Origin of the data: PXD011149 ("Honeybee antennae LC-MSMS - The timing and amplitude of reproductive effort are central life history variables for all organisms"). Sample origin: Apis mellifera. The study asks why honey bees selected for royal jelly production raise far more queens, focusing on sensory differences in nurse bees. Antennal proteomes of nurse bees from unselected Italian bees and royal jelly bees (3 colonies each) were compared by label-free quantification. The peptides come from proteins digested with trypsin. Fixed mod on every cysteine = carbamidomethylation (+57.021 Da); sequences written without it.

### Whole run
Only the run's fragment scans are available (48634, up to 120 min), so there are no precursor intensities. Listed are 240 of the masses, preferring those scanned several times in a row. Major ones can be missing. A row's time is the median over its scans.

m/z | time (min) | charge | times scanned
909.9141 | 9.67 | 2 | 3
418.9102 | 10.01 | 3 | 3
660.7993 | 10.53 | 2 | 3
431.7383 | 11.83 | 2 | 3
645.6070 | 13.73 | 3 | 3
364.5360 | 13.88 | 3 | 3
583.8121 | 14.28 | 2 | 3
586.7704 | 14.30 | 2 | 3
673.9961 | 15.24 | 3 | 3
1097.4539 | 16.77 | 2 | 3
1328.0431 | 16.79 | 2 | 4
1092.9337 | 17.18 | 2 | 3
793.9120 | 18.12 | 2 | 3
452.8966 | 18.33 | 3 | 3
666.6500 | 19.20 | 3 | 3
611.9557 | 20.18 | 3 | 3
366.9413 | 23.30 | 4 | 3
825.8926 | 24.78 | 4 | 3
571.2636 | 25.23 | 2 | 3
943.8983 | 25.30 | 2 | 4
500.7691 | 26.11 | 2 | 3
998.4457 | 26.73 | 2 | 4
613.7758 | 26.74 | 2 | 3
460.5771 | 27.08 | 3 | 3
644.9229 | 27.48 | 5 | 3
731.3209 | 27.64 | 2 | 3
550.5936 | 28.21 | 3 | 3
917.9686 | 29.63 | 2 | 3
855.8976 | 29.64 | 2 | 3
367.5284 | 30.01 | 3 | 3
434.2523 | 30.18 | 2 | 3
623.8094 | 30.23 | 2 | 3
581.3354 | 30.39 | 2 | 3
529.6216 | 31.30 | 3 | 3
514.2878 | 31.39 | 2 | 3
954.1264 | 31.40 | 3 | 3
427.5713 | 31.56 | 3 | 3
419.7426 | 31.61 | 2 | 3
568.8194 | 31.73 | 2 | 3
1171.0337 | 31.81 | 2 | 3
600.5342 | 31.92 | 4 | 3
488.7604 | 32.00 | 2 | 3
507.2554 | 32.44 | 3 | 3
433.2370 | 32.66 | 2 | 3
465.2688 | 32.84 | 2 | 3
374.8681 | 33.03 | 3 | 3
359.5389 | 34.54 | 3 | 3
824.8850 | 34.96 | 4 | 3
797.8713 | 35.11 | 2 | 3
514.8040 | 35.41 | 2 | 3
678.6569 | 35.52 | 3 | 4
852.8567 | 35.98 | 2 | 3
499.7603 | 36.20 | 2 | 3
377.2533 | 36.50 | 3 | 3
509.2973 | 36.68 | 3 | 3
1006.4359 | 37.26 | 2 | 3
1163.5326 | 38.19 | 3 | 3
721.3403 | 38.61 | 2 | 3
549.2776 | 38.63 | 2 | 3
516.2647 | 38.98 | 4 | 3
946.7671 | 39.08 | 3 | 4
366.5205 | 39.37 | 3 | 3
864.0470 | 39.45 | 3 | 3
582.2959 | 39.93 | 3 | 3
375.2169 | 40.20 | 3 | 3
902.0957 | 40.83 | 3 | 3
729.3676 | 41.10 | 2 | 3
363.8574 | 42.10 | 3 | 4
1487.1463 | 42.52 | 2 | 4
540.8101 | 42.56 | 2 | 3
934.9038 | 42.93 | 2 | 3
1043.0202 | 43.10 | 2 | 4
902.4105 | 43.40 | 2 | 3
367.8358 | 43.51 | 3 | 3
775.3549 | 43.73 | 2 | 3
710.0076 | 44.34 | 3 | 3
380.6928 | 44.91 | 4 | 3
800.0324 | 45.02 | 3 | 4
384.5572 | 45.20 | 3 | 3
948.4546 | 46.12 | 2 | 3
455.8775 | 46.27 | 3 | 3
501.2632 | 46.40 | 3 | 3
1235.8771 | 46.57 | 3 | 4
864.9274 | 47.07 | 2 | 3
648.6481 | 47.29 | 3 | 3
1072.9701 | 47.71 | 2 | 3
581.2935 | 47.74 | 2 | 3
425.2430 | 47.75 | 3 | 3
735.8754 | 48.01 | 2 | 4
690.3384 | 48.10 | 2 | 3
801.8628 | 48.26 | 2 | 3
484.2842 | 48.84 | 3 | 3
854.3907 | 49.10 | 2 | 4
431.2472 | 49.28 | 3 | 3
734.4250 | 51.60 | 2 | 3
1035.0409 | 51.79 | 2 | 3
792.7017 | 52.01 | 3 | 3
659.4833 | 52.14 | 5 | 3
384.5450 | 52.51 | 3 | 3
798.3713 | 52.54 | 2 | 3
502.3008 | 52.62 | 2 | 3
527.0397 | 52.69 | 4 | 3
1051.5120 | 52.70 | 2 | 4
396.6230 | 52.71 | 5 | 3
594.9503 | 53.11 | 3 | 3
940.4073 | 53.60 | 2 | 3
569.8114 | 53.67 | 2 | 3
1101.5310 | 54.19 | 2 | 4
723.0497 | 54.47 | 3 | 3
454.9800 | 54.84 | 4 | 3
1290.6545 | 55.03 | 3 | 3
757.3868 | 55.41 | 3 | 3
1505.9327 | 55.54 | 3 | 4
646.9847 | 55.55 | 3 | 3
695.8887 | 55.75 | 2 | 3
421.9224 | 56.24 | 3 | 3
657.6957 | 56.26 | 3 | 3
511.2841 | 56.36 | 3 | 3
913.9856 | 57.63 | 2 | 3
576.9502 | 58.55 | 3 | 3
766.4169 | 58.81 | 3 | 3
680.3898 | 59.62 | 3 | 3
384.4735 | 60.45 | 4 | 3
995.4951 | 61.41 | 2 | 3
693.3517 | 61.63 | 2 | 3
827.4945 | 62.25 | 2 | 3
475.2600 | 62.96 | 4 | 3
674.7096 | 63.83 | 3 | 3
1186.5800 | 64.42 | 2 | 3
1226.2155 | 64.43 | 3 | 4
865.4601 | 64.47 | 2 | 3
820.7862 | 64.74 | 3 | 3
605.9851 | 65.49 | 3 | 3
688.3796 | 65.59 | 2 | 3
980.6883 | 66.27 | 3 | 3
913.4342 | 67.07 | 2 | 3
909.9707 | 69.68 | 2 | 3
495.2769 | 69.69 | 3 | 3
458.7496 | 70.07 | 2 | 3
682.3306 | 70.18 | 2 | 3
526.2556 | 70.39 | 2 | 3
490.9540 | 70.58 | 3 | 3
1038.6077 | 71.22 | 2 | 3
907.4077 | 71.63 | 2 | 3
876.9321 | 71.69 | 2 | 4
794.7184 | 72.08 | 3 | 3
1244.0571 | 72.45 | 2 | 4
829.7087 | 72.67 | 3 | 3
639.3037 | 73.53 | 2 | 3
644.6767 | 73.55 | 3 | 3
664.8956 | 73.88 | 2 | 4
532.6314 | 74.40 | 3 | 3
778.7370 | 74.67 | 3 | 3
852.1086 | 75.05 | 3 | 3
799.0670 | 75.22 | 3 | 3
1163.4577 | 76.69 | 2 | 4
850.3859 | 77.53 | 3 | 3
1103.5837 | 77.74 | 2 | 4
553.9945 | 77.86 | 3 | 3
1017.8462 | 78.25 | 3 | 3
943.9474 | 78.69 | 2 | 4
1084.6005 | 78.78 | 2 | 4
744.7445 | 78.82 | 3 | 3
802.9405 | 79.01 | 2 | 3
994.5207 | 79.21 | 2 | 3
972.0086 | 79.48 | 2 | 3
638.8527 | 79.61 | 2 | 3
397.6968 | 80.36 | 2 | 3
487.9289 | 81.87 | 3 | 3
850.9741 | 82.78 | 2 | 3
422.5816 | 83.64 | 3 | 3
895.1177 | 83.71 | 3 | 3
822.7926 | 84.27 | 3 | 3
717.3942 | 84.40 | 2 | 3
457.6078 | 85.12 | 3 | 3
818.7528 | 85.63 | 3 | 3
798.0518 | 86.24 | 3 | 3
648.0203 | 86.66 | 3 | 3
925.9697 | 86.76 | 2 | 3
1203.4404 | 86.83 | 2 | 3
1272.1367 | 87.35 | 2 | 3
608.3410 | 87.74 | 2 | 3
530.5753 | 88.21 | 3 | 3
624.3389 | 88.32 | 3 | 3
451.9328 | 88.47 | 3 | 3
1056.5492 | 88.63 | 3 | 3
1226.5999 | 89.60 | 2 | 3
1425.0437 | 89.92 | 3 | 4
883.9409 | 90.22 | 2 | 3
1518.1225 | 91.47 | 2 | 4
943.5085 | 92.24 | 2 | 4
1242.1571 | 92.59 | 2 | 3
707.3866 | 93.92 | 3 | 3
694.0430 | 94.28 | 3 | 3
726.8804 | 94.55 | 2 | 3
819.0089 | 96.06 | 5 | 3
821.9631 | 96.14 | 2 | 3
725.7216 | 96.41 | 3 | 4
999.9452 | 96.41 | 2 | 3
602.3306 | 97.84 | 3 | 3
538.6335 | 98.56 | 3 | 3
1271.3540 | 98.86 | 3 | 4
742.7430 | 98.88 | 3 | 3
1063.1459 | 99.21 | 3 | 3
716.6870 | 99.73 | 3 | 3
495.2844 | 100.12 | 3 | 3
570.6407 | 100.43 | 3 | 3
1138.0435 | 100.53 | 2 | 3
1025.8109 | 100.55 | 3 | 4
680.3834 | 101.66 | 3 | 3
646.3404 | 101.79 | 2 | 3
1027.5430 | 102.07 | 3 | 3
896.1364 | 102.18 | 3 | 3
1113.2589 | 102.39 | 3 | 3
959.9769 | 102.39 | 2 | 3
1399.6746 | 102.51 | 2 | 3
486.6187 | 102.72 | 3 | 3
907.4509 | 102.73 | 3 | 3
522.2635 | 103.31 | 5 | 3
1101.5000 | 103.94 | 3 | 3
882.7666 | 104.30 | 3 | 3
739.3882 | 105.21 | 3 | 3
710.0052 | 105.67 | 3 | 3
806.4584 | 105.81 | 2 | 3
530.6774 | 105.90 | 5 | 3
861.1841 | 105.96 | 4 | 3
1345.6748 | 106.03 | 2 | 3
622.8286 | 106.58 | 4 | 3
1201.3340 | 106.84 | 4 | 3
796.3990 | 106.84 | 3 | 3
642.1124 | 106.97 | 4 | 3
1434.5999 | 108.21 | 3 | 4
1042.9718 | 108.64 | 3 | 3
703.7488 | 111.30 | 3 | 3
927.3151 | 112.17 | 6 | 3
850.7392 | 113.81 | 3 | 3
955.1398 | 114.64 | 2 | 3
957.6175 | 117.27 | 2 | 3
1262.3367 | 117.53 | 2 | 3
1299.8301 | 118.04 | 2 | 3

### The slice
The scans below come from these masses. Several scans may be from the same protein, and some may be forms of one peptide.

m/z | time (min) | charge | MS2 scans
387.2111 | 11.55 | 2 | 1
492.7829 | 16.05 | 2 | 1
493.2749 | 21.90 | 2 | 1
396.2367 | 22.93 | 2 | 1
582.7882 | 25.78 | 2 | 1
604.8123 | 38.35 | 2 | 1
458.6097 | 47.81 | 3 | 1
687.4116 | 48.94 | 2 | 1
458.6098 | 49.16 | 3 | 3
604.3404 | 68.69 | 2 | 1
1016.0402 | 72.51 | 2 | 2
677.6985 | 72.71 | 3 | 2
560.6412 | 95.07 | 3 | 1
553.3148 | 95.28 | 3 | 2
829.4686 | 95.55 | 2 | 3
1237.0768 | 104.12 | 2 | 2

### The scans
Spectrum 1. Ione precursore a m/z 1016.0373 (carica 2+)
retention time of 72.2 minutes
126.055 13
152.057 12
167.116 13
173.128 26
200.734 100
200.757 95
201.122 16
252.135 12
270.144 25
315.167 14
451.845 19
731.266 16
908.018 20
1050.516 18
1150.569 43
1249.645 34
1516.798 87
Ranked matches:
#1 VTSINPGLVTTNMTNDLIK (prob. 60%)
#2 another sequence or form (prob. 40%)
Peak annotations: 173.128 (a2); 201.122 (b2); 270.144 (b3-H2O); 315.167 (internal-SIN); 1150.569 (y10); 1249.645 (y11); 1516.798 (y14)

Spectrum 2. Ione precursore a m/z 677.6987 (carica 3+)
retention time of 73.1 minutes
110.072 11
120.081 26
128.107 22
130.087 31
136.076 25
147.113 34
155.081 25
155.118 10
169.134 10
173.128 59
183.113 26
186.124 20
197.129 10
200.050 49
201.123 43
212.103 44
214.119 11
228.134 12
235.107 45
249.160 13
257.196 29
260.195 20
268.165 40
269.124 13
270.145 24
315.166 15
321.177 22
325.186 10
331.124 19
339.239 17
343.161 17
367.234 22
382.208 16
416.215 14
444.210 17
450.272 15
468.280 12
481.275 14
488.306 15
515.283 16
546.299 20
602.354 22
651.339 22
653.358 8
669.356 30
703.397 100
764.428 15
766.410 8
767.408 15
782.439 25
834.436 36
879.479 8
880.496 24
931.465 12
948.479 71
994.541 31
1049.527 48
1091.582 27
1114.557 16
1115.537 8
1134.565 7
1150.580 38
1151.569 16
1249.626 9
Ranked matches:
#1 VTSINPGLVTTNMTNDLIK (prob. 99%)
Peak annotations: 130.087 (y1-NH3); 147.113 (y1); 155.081 (internal-PG); 173.128 (a2); 183.113 (b2-H2O); 201.123 (b2); 212.103 (internal-NP); 228.134 (internal-IN); 260.195 (y2); 268.165 (internal-PGL); 269.124 (internal-NPG); 270.145 (b3-H2O); 315.166 (internal-SIN); 325.186 (internal-INP); 331.124 (internal-TND); 343.161 (internal-NDL); 367.234 (internal-PGLV); 382.208 (internal-INPG); 416.215 (internal-TSIN); 444.210 (internal-TNDL); 468.280 (internal-PGLVT); 488.306 (y4); 515.283 (b5); 602.354 (y5); 651.339 (b7-H2O); 669.356 (b7); 703.397 (y6); 764.428 (b8-H2O); 782.439 (b8); 834.436 (y7); 948.479 (y8); 1049.527 (y9); 1150.580 (y10)

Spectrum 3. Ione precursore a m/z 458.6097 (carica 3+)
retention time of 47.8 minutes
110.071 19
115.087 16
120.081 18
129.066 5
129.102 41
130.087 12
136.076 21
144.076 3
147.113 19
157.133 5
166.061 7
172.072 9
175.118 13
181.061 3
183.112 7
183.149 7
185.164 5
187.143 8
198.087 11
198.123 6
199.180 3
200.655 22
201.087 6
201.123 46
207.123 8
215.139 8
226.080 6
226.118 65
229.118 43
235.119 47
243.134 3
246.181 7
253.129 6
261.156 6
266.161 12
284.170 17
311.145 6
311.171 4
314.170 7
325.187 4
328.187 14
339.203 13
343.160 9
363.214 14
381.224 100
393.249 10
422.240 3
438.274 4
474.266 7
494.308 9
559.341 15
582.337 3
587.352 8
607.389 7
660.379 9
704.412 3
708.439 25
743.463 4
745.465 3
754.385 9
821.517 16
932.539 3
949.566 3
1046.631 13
Ranked matches:
#1 VEVPQITLIPHK (prob. 99%)
Peak annotations: 110.071 (imm. H); 129.102 (y1-H2O); 130.087 (y1-NH3); 147.113 (y1); 187.143 (internal-IT-CO); 198.123 (internal-PQ-CO); 201.123 (a2); 207.123 (internal-PH-CO); 215.139 (internal-IT); 226.118 (internal-PQ); 229.118 (b2); 235.119 (internal-PH); 266.161 (y2-H2O); 284.170 (y2); 325.187 (internal-VPQ); 328.187 (b3); 339.203 (internal-PQI); 363.214 (y3-H2O); 381.224 (y3); 438.274 (internal-VPQI); 494.308 (y4); 607.389 (y5); 708.439 (y6); 821.517 (y7); 932.539 (y8-NH3); 949.566 (y8); 1046.631 (y9)

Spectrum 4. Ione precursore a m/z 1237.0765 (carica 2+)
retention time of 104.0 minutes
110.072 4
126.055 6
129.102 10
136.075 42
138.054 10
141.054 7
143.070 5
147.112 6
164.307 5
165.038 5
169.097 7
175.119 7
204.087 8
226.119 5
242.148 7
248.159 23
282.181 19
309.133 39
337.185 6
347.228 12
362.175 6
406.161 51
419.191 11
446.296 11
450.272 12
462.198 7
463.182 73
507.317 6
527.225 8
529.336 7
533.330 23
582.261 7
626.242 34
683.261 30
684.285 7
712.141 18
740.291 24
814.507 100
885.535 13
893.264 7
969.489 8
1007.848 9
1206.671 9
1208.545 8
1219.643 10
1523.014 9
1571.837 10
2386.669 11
Ranked matches: unidentified

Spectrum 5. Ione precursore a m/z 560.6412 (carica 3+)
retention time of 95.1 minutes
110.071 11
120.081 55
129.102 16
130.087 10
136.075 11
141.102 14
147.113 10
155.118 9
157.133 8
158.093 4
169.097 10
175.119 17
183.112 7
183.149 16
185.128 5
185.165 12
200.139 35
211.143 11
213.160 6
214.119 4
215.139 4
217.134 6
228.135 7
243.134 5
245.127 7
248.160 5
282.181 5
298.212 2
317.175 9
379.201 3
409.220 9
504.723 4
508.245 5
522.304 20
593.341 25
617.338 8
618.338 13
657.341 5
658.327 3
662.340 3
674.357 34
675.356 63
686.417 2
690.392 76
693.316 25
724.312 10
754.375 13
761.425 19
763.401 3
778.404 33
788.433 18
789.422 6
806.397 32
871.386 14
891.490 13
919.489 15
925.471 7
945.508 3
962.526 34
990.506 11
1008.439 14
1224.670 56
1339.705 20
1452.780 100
Ranked matches:
#1 NILDTNLLAPAIFSR with a sodium ion in place of a proton (+21.982 Da); the site is not settled (prob. 90%)
Peak annotations: 120.081 (imm. F); 141.102 (internal-AP-CO); 157.133 (internal-LA-CO); 158.093 (y1-NH3); 169.097 (internal-AP); 175.119 (y1); 185.128 (internal-LA); 200.139 (a2); 228.135 (b2); 245.127 (y2-NH3); 282.181 (internal-LAP); 298.212 (internal-LLA); 409.220 (y3); 522.304 (y4); 593.341 (y5); 690.392 (y6); 693.316 (b6); 761.425 (y7); 778.404 (a7); 806.397 (b7); 891.490 (a8); 919.489 (b8); 962.526 (a9); 990.506 (b9); 1339.705 (y12); 1452.780 (y13)

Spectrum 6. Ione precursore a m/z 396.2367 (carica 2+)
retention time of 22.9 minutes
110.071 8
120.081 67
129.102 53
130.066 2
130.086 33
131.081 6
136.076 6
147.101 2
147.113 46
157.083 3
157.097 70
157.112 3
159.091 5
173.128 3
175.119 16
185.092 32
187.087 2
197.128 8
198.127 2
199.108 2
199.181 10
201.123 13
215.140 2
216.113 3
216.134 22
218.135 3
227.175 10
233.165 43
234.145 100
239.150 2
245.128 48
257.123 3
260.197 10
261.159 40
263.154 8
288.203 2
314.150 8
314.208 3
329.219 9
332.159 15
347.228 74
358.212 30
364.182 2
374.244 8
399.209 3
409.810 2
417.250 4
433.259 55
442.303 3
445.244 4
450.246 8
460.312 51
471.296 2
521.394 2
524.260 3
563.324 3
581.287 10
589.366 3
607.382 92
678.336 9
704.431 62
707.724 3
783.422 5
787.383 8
Ranked matches:
#1 SPFILSK (prob. 99%)
Peak annotations: 120.081 (imm. F); 129.102 (y1-H2O); 130.086 (y1-NH3); 147.113 (y1); 157.097 (a2); 173.128 (internal-LS-CO); 185.092 (b2); 199.181 (internal-IL-CO); 201.123 (internal-LS); 216.134 (y2-H2O); 227.175 (internal-IL); 233.165 (internal-FI-CO); 234.145 (y2); 245.128 (internal-PF); 261.159 (internal-FI); 314.150 (b3-H2O); 314.208 (internal-ILS); 329.219 (y3-H2O); 332.159 (b3); 347.228 (y3); 358.212 (internal-PFI); 374.244 (internal-FIL); 417.250 (a4); 442.303 (y4-H2O); 445.244 (b4); 460.312 (y4); 471.296 (internal-PFIL); 589.366 (y5-H2O); 607.382 (y5); 704.431 (y6)

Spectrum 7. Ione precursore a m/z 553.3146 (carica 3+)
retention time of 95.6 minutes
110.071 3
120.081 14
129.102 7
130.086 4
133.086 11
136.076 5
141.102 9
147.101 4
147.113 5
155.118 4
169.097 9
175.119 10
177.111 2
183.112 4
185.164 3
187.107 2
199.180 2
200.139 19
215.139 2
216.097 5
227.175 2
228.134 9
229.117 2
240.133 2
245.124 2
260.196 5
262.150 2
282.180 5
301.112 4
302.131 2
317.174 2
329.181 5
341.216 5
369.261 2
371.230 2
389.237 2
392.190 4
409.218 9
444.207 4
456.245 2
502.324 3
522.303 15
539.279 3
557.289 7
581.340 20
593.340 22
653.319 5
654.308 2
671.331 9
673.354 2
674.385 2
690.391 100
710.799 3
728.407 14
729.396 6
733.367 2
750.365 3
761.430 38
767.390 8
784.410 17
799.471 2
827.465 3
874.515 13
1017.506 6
Relative to scan 5, the neutral mass is about 21.98 Da lighter. The peaks in common include scan 5's b2, y1, y3, y4, y5, y6 and y7. Shifted by that mass: that scan's b6 to 671.331, b7 to 784.410.
Ranked matches:
#1 NILDTNLLAPAIFSR (prob. 99%)
Peak annotations: 120.081 (imm. F); 141.102 (internal-AP-CO); 169.097 (internal-AP); 175.119 (y1); 199.180 (internal-IL-CO); 200.139 (a2); 216.097 (internal-TN); 227.175 (internal-IL); 228.134 (b2); 229.117 (internal-LD); 240.133 (internal-APA); 245.124 (y2-NH3); 262.150 (y2); 282.180 (internal-LAP); 329.181 (internal-TNL); 341.216 (b3); 392.190 (y3-NH3); 409.218 (y3); 444.207 (internal-LDTN); 456.245 (b4); 522.303 (y4); 539.279 (b5-H2O); 557.289 (b5); 593.340 (y5); 653.319 (b6-H2O); 654.308 (b6-NH3); 671.331 (b6); 673.354 (y6-NH3); 690.391 (y6); 761.430 (y7); 767.390 (b7-NH3); 784.410 (b7); 874.515 (y8)

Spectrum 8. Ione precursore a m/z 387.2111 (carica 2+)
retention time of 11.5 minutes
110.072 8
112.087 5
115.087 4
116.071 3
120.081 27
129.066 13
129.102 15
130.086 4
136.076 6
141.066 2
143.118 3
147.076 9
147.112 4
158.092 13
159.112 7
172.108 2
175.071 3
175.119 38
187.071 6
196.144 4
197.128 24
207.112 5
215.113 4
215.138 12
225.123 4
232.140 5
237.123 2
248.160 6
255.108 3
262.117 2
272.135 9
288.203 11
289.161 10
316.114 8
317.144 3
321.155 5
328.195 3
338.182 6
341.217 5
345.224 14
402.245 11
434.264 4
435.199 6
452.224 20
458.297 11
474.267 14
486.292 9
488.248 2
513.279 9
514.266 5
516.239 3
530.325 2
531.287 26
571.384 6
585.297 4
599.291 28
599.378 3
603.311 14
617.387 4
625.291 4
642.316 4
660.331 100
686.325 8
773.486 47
Ranked matches:
#1 IGEEIGR (prob. 95%)
Peak annotations: 112.087 (imm. R-NH3); 143.118 (a2); 158.092 (y1-NH3); 175.119 (y1); 215.113 (y2-NH3); 232.140 (y2); 316.114 (internal-GEE); 328.195 (y3-NH3); 345.224 (y3); 474.267 (y4); 585.297 (y5-H2O); 603.311 (y5); 642.316 (y6-H2O); 660.331 (y6)

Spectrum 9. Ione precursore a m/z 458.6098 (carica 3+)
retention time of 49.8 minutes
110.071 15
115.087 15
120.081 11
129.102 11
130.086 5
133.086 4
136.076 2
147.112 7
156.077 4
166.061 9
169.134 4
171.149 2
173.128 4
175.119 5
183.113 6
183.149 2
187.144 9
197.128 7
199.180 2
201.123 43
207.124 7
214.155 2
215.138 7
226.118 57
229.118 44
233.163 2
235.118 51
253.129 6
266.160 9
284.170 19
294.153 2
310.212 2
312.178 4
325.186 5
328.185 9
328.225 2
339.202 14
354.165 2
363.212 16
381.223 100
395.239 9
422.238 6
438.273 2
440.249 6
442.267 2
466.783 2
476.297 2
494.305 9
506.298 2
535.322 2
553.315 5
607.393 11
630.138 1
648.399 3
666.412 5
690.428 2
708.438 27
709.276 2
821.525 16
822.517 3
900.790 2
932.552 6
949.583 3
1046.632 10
Same precursor as scan 3, but 2 min later. The peaks in common include that scan's y2, y3, y4, y5, y6, y7, y8 and y9.
Ranked matches:
#1 VEVPQITLIPHK (prob. 99%)
Peak annotations: 110.071 (imm. H); 129.102 (y1-H2O); 130.086 (y1-NH3); 147.112 (y1); 169.134 (internal-VP-CO); 187.144 (internal-IT-CO); 197.128 (internal-VP); 201.123 (a2); 207.124 (internal-PH-CO); 215.138 (internal-IT); 226.118 (internal-PQ); 229.118 (b2); 235.118 (internal-PH); 266.160 (y2-H2O); 284.170 (y2); 310.212 (internal-ITL-H2O); 325.186 (internal-VPQ); 328.185 (b3); 328.225 (internal-ITL); 339.202 (internal-PQI); 363.212 (y3-H2O); 381.223 (y3); 438.273 (internal-VPQI); 440.249 (internal-PQIT); 466.783 (y8-NH3^2+); 476.297 (y4-H2O); 494.305 (y4); 607.393 (y5); 666.412 (internal-PQITLI); 690.428 (y6-H2O); 708.438 (y6); 821.525 (y7); 932.552 (y8-NH3); 949.583 (y8); 1046.632 (y9)

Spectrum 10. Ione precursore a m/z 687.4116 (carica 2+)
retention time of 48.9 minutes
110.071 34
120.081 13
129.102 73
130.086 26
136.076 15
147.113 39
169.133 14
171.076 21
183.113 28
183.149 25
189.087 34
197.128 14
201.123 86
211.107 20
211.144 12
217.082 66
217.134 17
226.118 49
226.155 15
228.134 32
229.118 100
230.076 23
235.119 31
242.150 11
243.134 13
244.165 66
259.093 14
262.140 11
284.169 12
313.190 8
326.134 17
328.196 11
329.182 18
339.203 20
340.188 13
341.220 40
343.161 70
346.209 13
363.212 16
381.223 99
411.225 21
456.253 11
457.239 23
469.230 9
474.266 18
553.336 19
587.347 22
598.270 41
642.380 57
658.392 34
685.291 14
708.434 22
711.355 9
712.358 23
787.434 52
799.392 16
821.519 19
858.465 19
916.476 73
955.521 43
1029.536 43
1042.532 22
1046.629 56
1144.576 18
Same neutral mass as scan 9, in a different charge state. Recurring here: scan 9's b2, y1, y2, y3, y6, y7 and y9.
Ranked matches:
#1 VEVPQITLIPHK (prob. 99%)
Peak annotations: 110.071 (imm. H); 129.102 (y1-H2O); 130.086 (y1-NH3); 147.113 (y1); 201.123 (a2); 211.107 (b2-H2O); 229.118 (b2); 284.169 (y2); 339.203 (internal-PQI); 346.209 (y6-NH3^2+); 363.212 (y3-H2O); 381.223 (y3); 708.434 (y6); 821.519 (y7); 1046.629 (y9)

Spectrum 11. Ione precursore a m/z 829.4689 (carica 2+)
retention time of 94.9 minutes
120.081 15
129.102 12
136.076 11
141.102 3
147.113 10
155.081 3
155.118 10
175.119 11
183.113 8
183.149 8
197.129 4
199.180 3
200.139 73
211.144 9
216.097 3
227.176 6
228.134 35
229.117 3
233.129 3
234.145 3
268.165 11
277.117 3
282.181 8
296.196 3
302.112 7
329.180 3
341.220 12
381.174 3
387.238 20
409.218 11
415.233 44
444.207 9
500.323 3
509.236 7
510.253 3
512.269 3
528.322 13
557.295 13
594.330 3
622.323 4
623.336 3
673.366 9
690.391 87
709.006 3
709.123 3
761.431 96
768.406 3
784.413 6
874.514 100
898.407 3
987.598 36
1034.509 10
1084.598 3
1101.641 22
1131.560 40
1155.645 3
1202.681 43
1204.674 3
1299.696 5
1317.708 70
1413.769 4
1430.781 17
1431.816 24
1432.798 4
Same neutral mass as scan 7, in a different charge state. The peaks in common include scan 7's b3, b5, b7, y1, y3, y6, y7 and y8.
Ranked matches:
#1 NILDTNLLAPAIFSR (prob. 99%)
Peak annotations: 120.081 (imm. F); 175.119 (y1); 199.180 (internal-IL-CO); 200.139 (a2); 216.097 (internal-TN); 227.176 (internal-IL); 228.134 (b2); 229.117 (internal-LD); 282.181 (internal-LAP); 329.180 (internal-TNL); 341.220 (b3); 409.218 (y3); 444.207 (internal-LDTN); 557.295 (b5); 673.366 (y6-NH3); 690.391 (y6); 761.431 (y7); 784.413 (b7); 874.514 (y8); 987.598 (y9); 1101.641 (y10); 1202.681 (y11); 1299.696 (y12-H2O); 1317.708 (y12); 1413.769 (y13-NH3); 1430.781 (y13)

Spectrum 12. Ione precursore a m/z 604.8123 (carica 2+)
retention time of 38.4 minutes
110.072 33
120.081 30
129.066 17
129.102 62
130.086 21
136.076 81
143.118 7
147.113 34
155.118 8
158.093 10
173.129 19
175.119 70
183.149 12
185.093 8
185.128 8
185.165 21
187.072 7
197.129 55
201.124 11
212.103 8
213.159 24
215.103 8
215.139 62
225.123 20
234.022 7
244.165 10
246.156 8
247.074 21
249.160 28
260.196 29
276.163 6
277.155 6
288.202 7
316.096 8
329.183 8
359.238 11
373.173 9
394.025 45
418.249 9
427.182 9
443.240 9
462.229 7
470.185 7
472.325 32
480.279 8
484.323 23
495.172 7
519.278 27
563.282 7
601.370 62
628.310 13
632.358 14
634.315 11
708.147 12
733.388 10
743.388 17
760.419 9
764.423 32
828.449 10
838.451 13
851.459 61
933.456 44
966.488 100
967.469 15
Ranked matches:
#1 EIDSYEIIAR (prob. 99%)
Peak annotations: 136.076 (imm. Y); 158.093 (y1-NH3); 175.119 (y1); 215.139 (a2); 225.123 (b2-H2O); 246.156 (y2); 359.238 (y3); 427.182 (b4-H2O); 472.325 (y4); 495.172 (internal-DSYE); 519.278 (internal-YEII); 601.370 (y5); 764.423 (y6); 851.459 (y7); 966.488 (y8)

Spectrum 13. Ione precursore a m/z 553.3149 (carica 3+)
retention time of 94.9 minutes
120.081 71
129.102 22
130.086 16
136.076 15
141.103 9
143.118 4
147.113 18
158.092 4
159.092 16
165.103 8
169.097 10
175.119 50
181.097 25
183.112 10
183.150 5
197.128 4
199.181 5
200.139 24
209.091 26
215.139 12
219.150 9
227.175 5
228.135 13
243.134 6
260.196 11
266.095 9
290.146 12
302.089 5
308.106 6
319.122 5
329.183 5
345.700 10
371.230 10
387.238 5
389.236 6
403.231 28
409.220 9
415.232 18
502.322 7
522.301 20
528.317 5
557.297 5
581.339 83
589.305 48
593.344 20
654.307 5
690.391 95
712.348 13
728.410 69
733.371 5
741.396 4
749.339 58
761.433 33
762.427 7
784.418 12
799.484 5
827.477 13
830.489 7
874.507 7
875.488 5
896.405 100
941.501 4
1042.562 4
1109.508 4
The same neutral mass as scan 11, in a different charge state and at about the same time. Recurring here: scan 11's b2, b5, b7, y1, y3, y6, y7 and y8.
Ranked matches:
#1 NILDTNLLAPAIFSR (prob. 99%)
Peak annotations: 120.081 (imm. F); 158.092 (y1-NH3); 175.119 (y1); 200.139 (a2); 228.135 (b2); 329.183 (internal-TNL); 345.700 (y6^2+); 409.220 (y3); 522.301 (y4); 557.297 (b5); 593.344 (y5); 654.307 (b6-NH3); 690.391 (y6); 761.433 (y7); 784.418 (b7); 874.507 (y8)
Probably co-isolated: IVRPDFVNTLIELK (3+, m/z 552.99): 147.113 (y1); 260.196 (y2); 389.236 (y3); 502.322 (y4); 581.339 (b5); 728.410 (b6); 827.477 (b7); 1042.562 (b9)

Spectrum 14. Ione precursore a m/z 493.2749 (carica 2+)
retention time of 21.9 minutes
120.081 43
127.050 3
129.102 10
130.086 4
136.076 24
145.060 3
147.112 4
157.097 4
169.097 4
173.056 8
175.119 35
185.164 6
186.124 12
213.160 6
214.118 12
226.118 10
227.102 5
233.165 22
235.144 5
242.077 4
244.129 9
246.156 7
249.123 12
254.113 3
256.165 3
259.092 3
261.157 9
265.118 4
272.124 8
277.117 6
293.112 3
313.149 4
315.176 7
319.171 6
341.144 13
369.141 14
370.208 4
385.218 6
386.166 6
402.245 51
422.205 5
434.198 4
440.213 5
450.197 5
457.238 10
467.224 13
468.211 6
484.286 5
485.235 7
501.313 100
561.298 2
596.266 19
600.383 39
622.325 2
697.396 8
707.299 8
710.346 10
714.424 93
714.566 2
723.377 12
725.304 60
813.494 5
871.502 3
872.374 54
Ranked matches:
#1 N(+0.98)GVNVVGVAR (prob. 90%)
Peak annotations: 129.102 (internal-GV-CO); 145.060 (a2); 157.097 (internal-GV); 173.056 (b2); 175.119 (y1); 186.124 (internal-VN-CO); 214.118 (internal-VN); 244.129 (a3); 246.156 (y2); 254.113 (b3-H2O); 256.165 (internal-VVG); 272.124 (b3); 369.141 (b4-NH3); 370.208 (internal-GVNV); 385.218 (y4-NH3); 386.166 (b4); 402.245 (y4); 457.238 (a5); 467.224 (b5-H2O); 468.211 (b5-NH3); 484.286 (y5-NH3); 485.235 (b5); 501.313 (y5); 600.383 (y6); 697.396 (y7-NH3); 714.424 (y7); 813.494 (y8)

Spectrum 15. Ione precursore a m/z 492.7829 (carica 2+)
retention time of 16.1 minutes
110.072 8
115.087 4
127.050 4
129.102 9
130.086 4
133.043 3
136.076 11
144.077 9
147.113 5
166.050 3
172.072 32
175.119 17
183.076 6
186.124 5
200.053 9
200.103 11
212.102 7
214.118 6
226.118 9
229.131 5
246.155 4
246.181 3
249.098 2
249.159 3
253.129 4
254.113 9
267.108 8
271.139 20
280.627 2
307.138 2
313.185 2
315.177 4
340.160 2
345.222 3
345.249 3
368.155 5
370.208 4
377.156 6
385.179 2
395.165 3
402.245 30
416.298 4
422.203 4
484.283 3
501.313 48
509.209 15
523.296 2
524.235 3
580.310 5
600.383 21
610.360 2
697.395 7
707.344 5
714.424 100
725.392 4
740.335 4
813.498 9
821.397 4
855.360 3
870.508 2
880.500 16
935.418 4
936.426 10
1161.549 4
Relative to scan 14, this peptide measures about 0.98 Da lighter. Shared peaks include scan 14's y1, y2, y4, y5, y6, y7 and y8. Moved by the same mass: scan 14's b2 to 172.072, b3 to 271.139, b4 to 385.179.
Ranked matches:
#1 NGVNVVGVAR (prob. 99%)
Peak annotations: 144.077 (a2); 172.072 (b2); 175.119 (y1); 186.124 (internal-VN-CO); 214.118 (internal-VN); 229.131 (y2-NH3); 246.155 (y2); 253.129 (b3-H2O); 254.113 (b3-NH3); 271.139 (b3); 313.185 (internal-VNV); 345.222 (y3); 368.155 (b4-NH3); 370.208 (internal-GVNV); 385.179 (b4); 402.245 (y4); 484.283 (y5-NH3); 501.313 (y5); 600.383 (y6); 697.395 (y7-NH3); 714.424 (y7); 813.498 (y8); 870.508 (y9)
Probably co-isolated: HEQNIDCGGGYVK (3+, m/z 492.89): 147.113 (y1); 246.181 (y2); 267.108 (b2); 395.165 (b3); 509.209 (b4); 580.310 (y6); 740.335 (y7); 855.360 (y8)

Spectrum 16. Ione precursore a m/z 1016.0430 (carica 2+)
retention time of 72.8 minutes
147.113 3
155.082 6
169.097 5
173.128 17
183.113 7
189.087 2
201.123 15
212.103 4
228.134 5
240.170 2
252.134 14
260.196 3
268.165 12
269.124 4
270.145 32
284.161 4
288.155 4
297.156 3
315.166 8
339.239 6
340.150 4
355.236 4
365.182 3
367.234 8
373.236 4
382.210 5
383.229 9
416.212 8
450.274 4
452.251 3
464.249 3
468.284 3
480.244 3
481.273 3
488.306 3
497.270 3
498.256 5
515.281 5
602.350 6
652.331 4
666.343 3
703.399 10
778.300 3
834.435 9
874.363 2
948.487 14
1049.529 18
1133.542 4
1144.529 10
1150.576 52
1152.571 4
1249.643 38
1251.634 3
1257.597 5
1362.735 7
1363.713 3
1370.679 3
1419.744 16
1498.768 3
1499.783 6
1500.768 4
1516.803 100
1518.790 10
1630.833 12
Same neutral mass as scan 2, at another charge and at about the same time. The peaks in common include scan 2's y2, y4, y5, y6, y7, y8, y9 and y10.
Ranked matches:
#1 VTSINPGLVTTNMTNDLIK (prob. 99%)
Peak annotations: 147.113 (y1); 155.082 (internal-PG); 173.128 (a2); 183.113 (b2-H2O); 189.087 (internal-TS); 201.123 (b2); 212.103 (internal-NP); 228.134 (internal-IN); 260.196 (y2); 268.165 (internal-PGL); 269.124 (internal-NPG); 270.145 (b3-H2O); 288.155 (b3); 297.156 (internal-SIN-H2O); 315.166 (internal-SIN); 367.234 (internal-PGLV); 382.210 (internal-INPG); 383.229 (b4-H2O); 416.212 (internal-TSIN); 468.284 (internal-PGLVT); 488.306 (y4); 497.270 (b5-H2O); 498.256 (b5-NH3); 515.281 (b5); 602.350 (y5); 652.331 (b7-NH3); 703.399 (y6); 834.435 (y7); 948.487 (y8); 1049.529 (y9); 1133.542 (y10-NH3); 1150.576 (y10); 1249.643 (y11); 1362.735 (y12); 1419.744 (y13); 1499.783 (y14-NH3); 1516.803 (y14); 1630.833 (y15)

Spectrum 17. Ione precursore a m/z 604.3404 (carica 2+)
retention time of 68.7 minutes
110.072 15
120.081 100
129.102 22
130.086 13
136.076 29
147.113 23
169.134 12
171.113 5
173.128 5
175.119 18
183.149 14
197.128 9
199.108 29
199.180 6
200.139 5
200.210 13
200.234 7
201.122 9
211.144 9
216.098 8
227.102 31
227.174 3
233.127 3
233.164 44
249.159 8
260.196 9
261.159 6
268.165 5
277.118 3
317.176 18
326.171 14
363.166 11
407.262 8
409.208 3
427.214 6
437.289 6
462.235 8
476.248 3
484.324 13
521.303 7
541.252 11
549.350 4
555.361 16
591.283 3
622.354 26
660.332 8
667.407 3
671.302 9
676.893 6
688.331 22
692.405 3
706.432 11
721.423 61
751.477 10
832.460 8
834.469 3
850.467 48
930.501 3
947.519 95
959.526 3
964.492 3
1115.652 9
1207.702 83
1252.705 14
Ranked matches:
#1 FLPEVTNFIK (prob. 99%)
Peak annotations: 120.081 (imm. F); 129.102 (y1-H2O); 130.086 (y1-NH3); 147.113 (y1); 173.128 (internal-VT-CO); 183.149 (internal-LP-CO); 199.108 (internal-PE-CO); 201.122 (internal-VT); 211.144 (internal-LP); 216.098 (internal-TN); 227.102 (internal-PE); 233.164 (a2); 260.196 (y2); 261.159 (b2); 326.171 (internal-PEV); 363.166 (internal-TNF); 407.262 (y3); 427.214 (internal-PEVT); 462.235 (internal-VTNF); 476.248 (internal-TNFI); 521.303 (y4); 622.354 (y5); 688.331 (internal-PEVTNF); 721.423 (y6); 832.460 (y7-H2O); 850.467 (y7); 947.519 (y8)

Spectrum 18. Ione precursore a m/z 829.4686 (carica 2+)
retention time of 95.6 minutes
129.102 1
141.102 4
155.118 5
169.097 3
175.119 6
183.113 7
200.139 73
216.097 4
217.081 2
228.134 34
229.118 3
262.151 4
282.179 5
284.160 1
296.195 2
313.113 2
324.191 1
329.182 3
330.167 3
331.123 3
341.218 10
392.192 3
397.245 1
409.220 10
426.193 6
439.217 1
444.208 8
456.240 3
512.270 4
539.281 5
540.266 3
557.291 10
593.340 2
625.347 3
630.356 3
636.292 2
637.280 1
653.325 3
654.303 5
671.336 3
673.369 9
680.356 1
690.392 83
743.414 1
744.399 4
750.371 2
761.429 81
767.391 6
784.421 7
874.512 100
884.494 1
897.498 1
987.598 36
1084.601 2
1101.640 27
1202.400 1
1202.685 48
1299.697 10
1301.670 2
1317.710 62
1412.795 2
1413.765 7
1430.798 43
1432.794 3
Same neutral mass as scan 13, at another charge. The peaks in common include scan 13's b5, b7, y1, y3, y5, y6, y7 and y8.
Ranked matches:
#1 NILDTNLLAPAIFSR (prob. 99%)
Peak annotations: 141.102 (internal-AP-CO); 169.097 (internal-AP); 175.119 (y1); 200.139 (a2); 216.097 (internal-TN); 217.081 (internal-DT); 228.134 (b2); 229.118 (internal-LD); 262.151 (y2); 282.179 (internal-LAP); 313.113 (internal-DTN-H2O); 324.191 (b3-NH3); 329.182 (internal-TNL); 330.167 (internal-LDT); 331.123 (internal-DTN); 341.218 (b3); 392.192 (y3-NH3); 409.220 (y3); 439.217 (b4-NH3); 444.208 (internal-LDTN); 456.240 (b4); 539.281 (b5-H2O); 540.266 (b5-NH3); 557.291 (b5); 593.340 (y5); 653.325 (b6-H2O); 654.303 (b6-NH3); 671.336 (b6); 673.369 (y6-NH3); 690.392 (y6); 743.414 (y7-H2O); 744.399 (y7-NH3); 761.429 (y7); 767.391 (b7-NH3); 784.421 (b7); 874.512 (y8); 897.498 (b8); 987.598 (y9); 1101.640 (y10); 1202.685 (y11); 1299.697 (y12-H2O); 1317.710 (y12); 1412.795 (y13-H2O); 1413.765 (y13-NH3); 1430.798 (y13)

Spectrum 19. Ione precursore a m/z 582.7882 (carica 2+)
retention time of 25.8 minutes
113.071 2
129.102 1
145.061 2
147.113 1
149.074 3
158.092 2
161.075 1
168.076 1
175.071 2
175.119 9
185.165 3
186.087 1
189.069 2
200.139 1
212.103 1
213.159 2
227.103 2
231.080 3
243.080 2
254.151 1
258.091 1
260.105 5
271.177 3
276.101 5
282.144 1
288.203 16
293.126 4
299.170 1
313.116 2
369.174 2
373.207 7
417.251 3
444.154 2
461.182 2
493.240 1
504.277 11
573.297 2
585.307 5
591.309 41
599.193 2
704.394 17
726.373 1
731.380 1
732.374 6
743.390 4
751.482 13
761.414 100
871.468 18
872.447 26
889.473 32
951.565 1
Ranked matches:
#1 SGMQGLSSELR (prob. 99%)
Peak annotations: 145.061 (b2); 158.092 (y1-NH3); 161.075 (internal-GM-CO); 175.071 (internal-SS); 175.119 (y1); 186.087 (internal-QG); 189.069 (internal-GM); 258.091 (b3-H2O); 260.105 (internal-MQ); 271.177 (y2-NH3); 276.101 (b3); 288.203 (y2); 299.170 (internal-QGL); 444.154 (b5-NH3); 461.182 (b5); 504.277 (y4); 573.297 (y5-H2O); 591.309 (y5); 704.394 (y6); 761.414 (y7); 871.468 (y8-H2O); 872.447 (y8-NH3); 889.473 (y8)

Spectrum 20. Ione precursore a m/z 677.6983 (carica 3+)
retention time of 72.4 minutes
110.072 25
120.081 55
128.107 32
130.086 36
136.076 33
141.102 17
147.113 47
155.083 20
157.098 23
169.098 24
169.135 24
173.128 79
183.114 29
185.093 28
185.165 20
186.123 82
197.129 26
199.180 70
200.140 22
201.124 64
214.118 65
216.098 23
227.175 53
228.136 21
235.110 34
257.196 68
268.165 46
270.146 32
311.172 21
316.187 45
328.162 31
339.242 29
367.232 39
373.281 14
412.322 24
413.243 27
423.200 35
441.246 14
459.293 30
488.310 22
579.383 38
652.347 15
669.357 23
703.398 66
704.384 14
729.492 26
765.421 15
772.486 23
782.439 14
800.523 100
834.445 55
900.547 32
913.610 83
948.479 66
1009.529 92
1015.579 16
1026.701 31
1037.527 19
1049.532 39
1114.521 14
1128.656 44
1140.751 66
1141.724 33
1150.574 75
Same precursor as scan 2. Recurring here: that scan's b8, y1, y4, y6, y7, y8, y9 and y10.
Ranked matches:
#1 VTSINPGLVTTNMTNDLIK (prob. 99%)
Peak annotations: 130.086 (y1-NH3); 147.113 (y1); 173.128 (a2); 183.114 (b2-H2O); 201.124 (b2); 268.165 (internal-PGL); 270.146 (b3-H2O); 367.232 (internal-PGLV); 373.281 (y3); 488.310 (y4); 669.357 (b7); 703.398 (y6); 765.421 (b8-NH3); 782.439 (b8); 834.445 (y7); 948.479 (y8); 1049.532 (y9); 1150.574 (y10)

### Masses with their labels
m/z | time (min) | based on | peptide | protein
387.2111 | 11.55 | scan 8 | IGEEIGR | Farnesol dehydrogenase (A0A7M7G1U9)
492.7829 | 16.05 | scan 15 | NGVNVVGVAR | Farnesol dehydrogenase (A0A7M7G1U9)
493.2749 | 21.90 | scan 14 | N(+0.98)GVNVVGVAR | Farnesol dehydrogenase (A0A7M7G1U9)
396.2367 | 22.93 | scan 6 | SPFILSK | Farnesol dehydrogenase (A0A7M7G1U9)
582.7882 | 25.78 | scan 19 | SGMQGLSSELR | Farnesol dehydrogenase (A0A7M7G1U9)
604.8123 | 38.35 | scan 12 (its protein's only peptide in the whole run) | EIDSYEIIAR | Carboxypeptidase Q (A0A7M7LQ78) (rests on one peptide)
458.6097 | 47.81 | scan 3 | VEVPQITLIPHK | Farnesol dehydrogenase (A0A7M7G1U9)
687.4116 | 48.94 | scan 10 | VEVPQITLIPHK | Farnesol dehydrogenase (A0A7M7G1U9)
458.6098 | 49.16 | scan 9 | VEVPQITLIPHK | Farnesol dehydrogenase (A0A7M7G1U9)
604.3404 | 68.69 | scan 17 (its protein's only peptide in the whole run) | FLPEVTNFIK | Transportin-1 (A0A7M7R2U4) (rests on one peptide)
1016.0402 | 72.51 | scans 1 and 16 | VTSINPGLVTTNMTNDLIK | Farnesol dehydrogenase (A0A7M7G1U9)
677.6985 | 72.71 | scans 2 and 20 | VTSINPGLVTTNMTNDLIK | Farnesol dehydrogenase (A0A7M7G1U9)
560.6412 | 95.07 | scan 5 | NILDTNLLAPAIFSR, carrying a sodium ion in place of a proton (+21.982 Da) at an undetermined site | Farnesol dehydrogenase (A0A7M7G1U9)
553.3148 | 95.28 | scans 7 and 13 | NILDTNLLAPAIFSR | Farnesol dehydrogenase (A0A7M7G1U9)
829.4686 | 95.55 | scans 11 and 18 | NILDTNLLAPAIFSR | Farnesol dehydrogenase (A0A7M7G1U9)
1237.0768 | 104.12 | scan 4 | unlabelled | -

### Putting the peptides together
- Scans 2, 3, 5, 6, 7, 8, 9, 10, 11, 13, 14, 15, 16, 18, 19 and 20: 7 peptides of Farnesol dehydrogenase (724721, A0A7M7G1U9). These scans cover residues 29-38, 46-52, 108-122, 163-173, 185-203 and 234-252 of its 252 residues. Scan 1 may belong here too.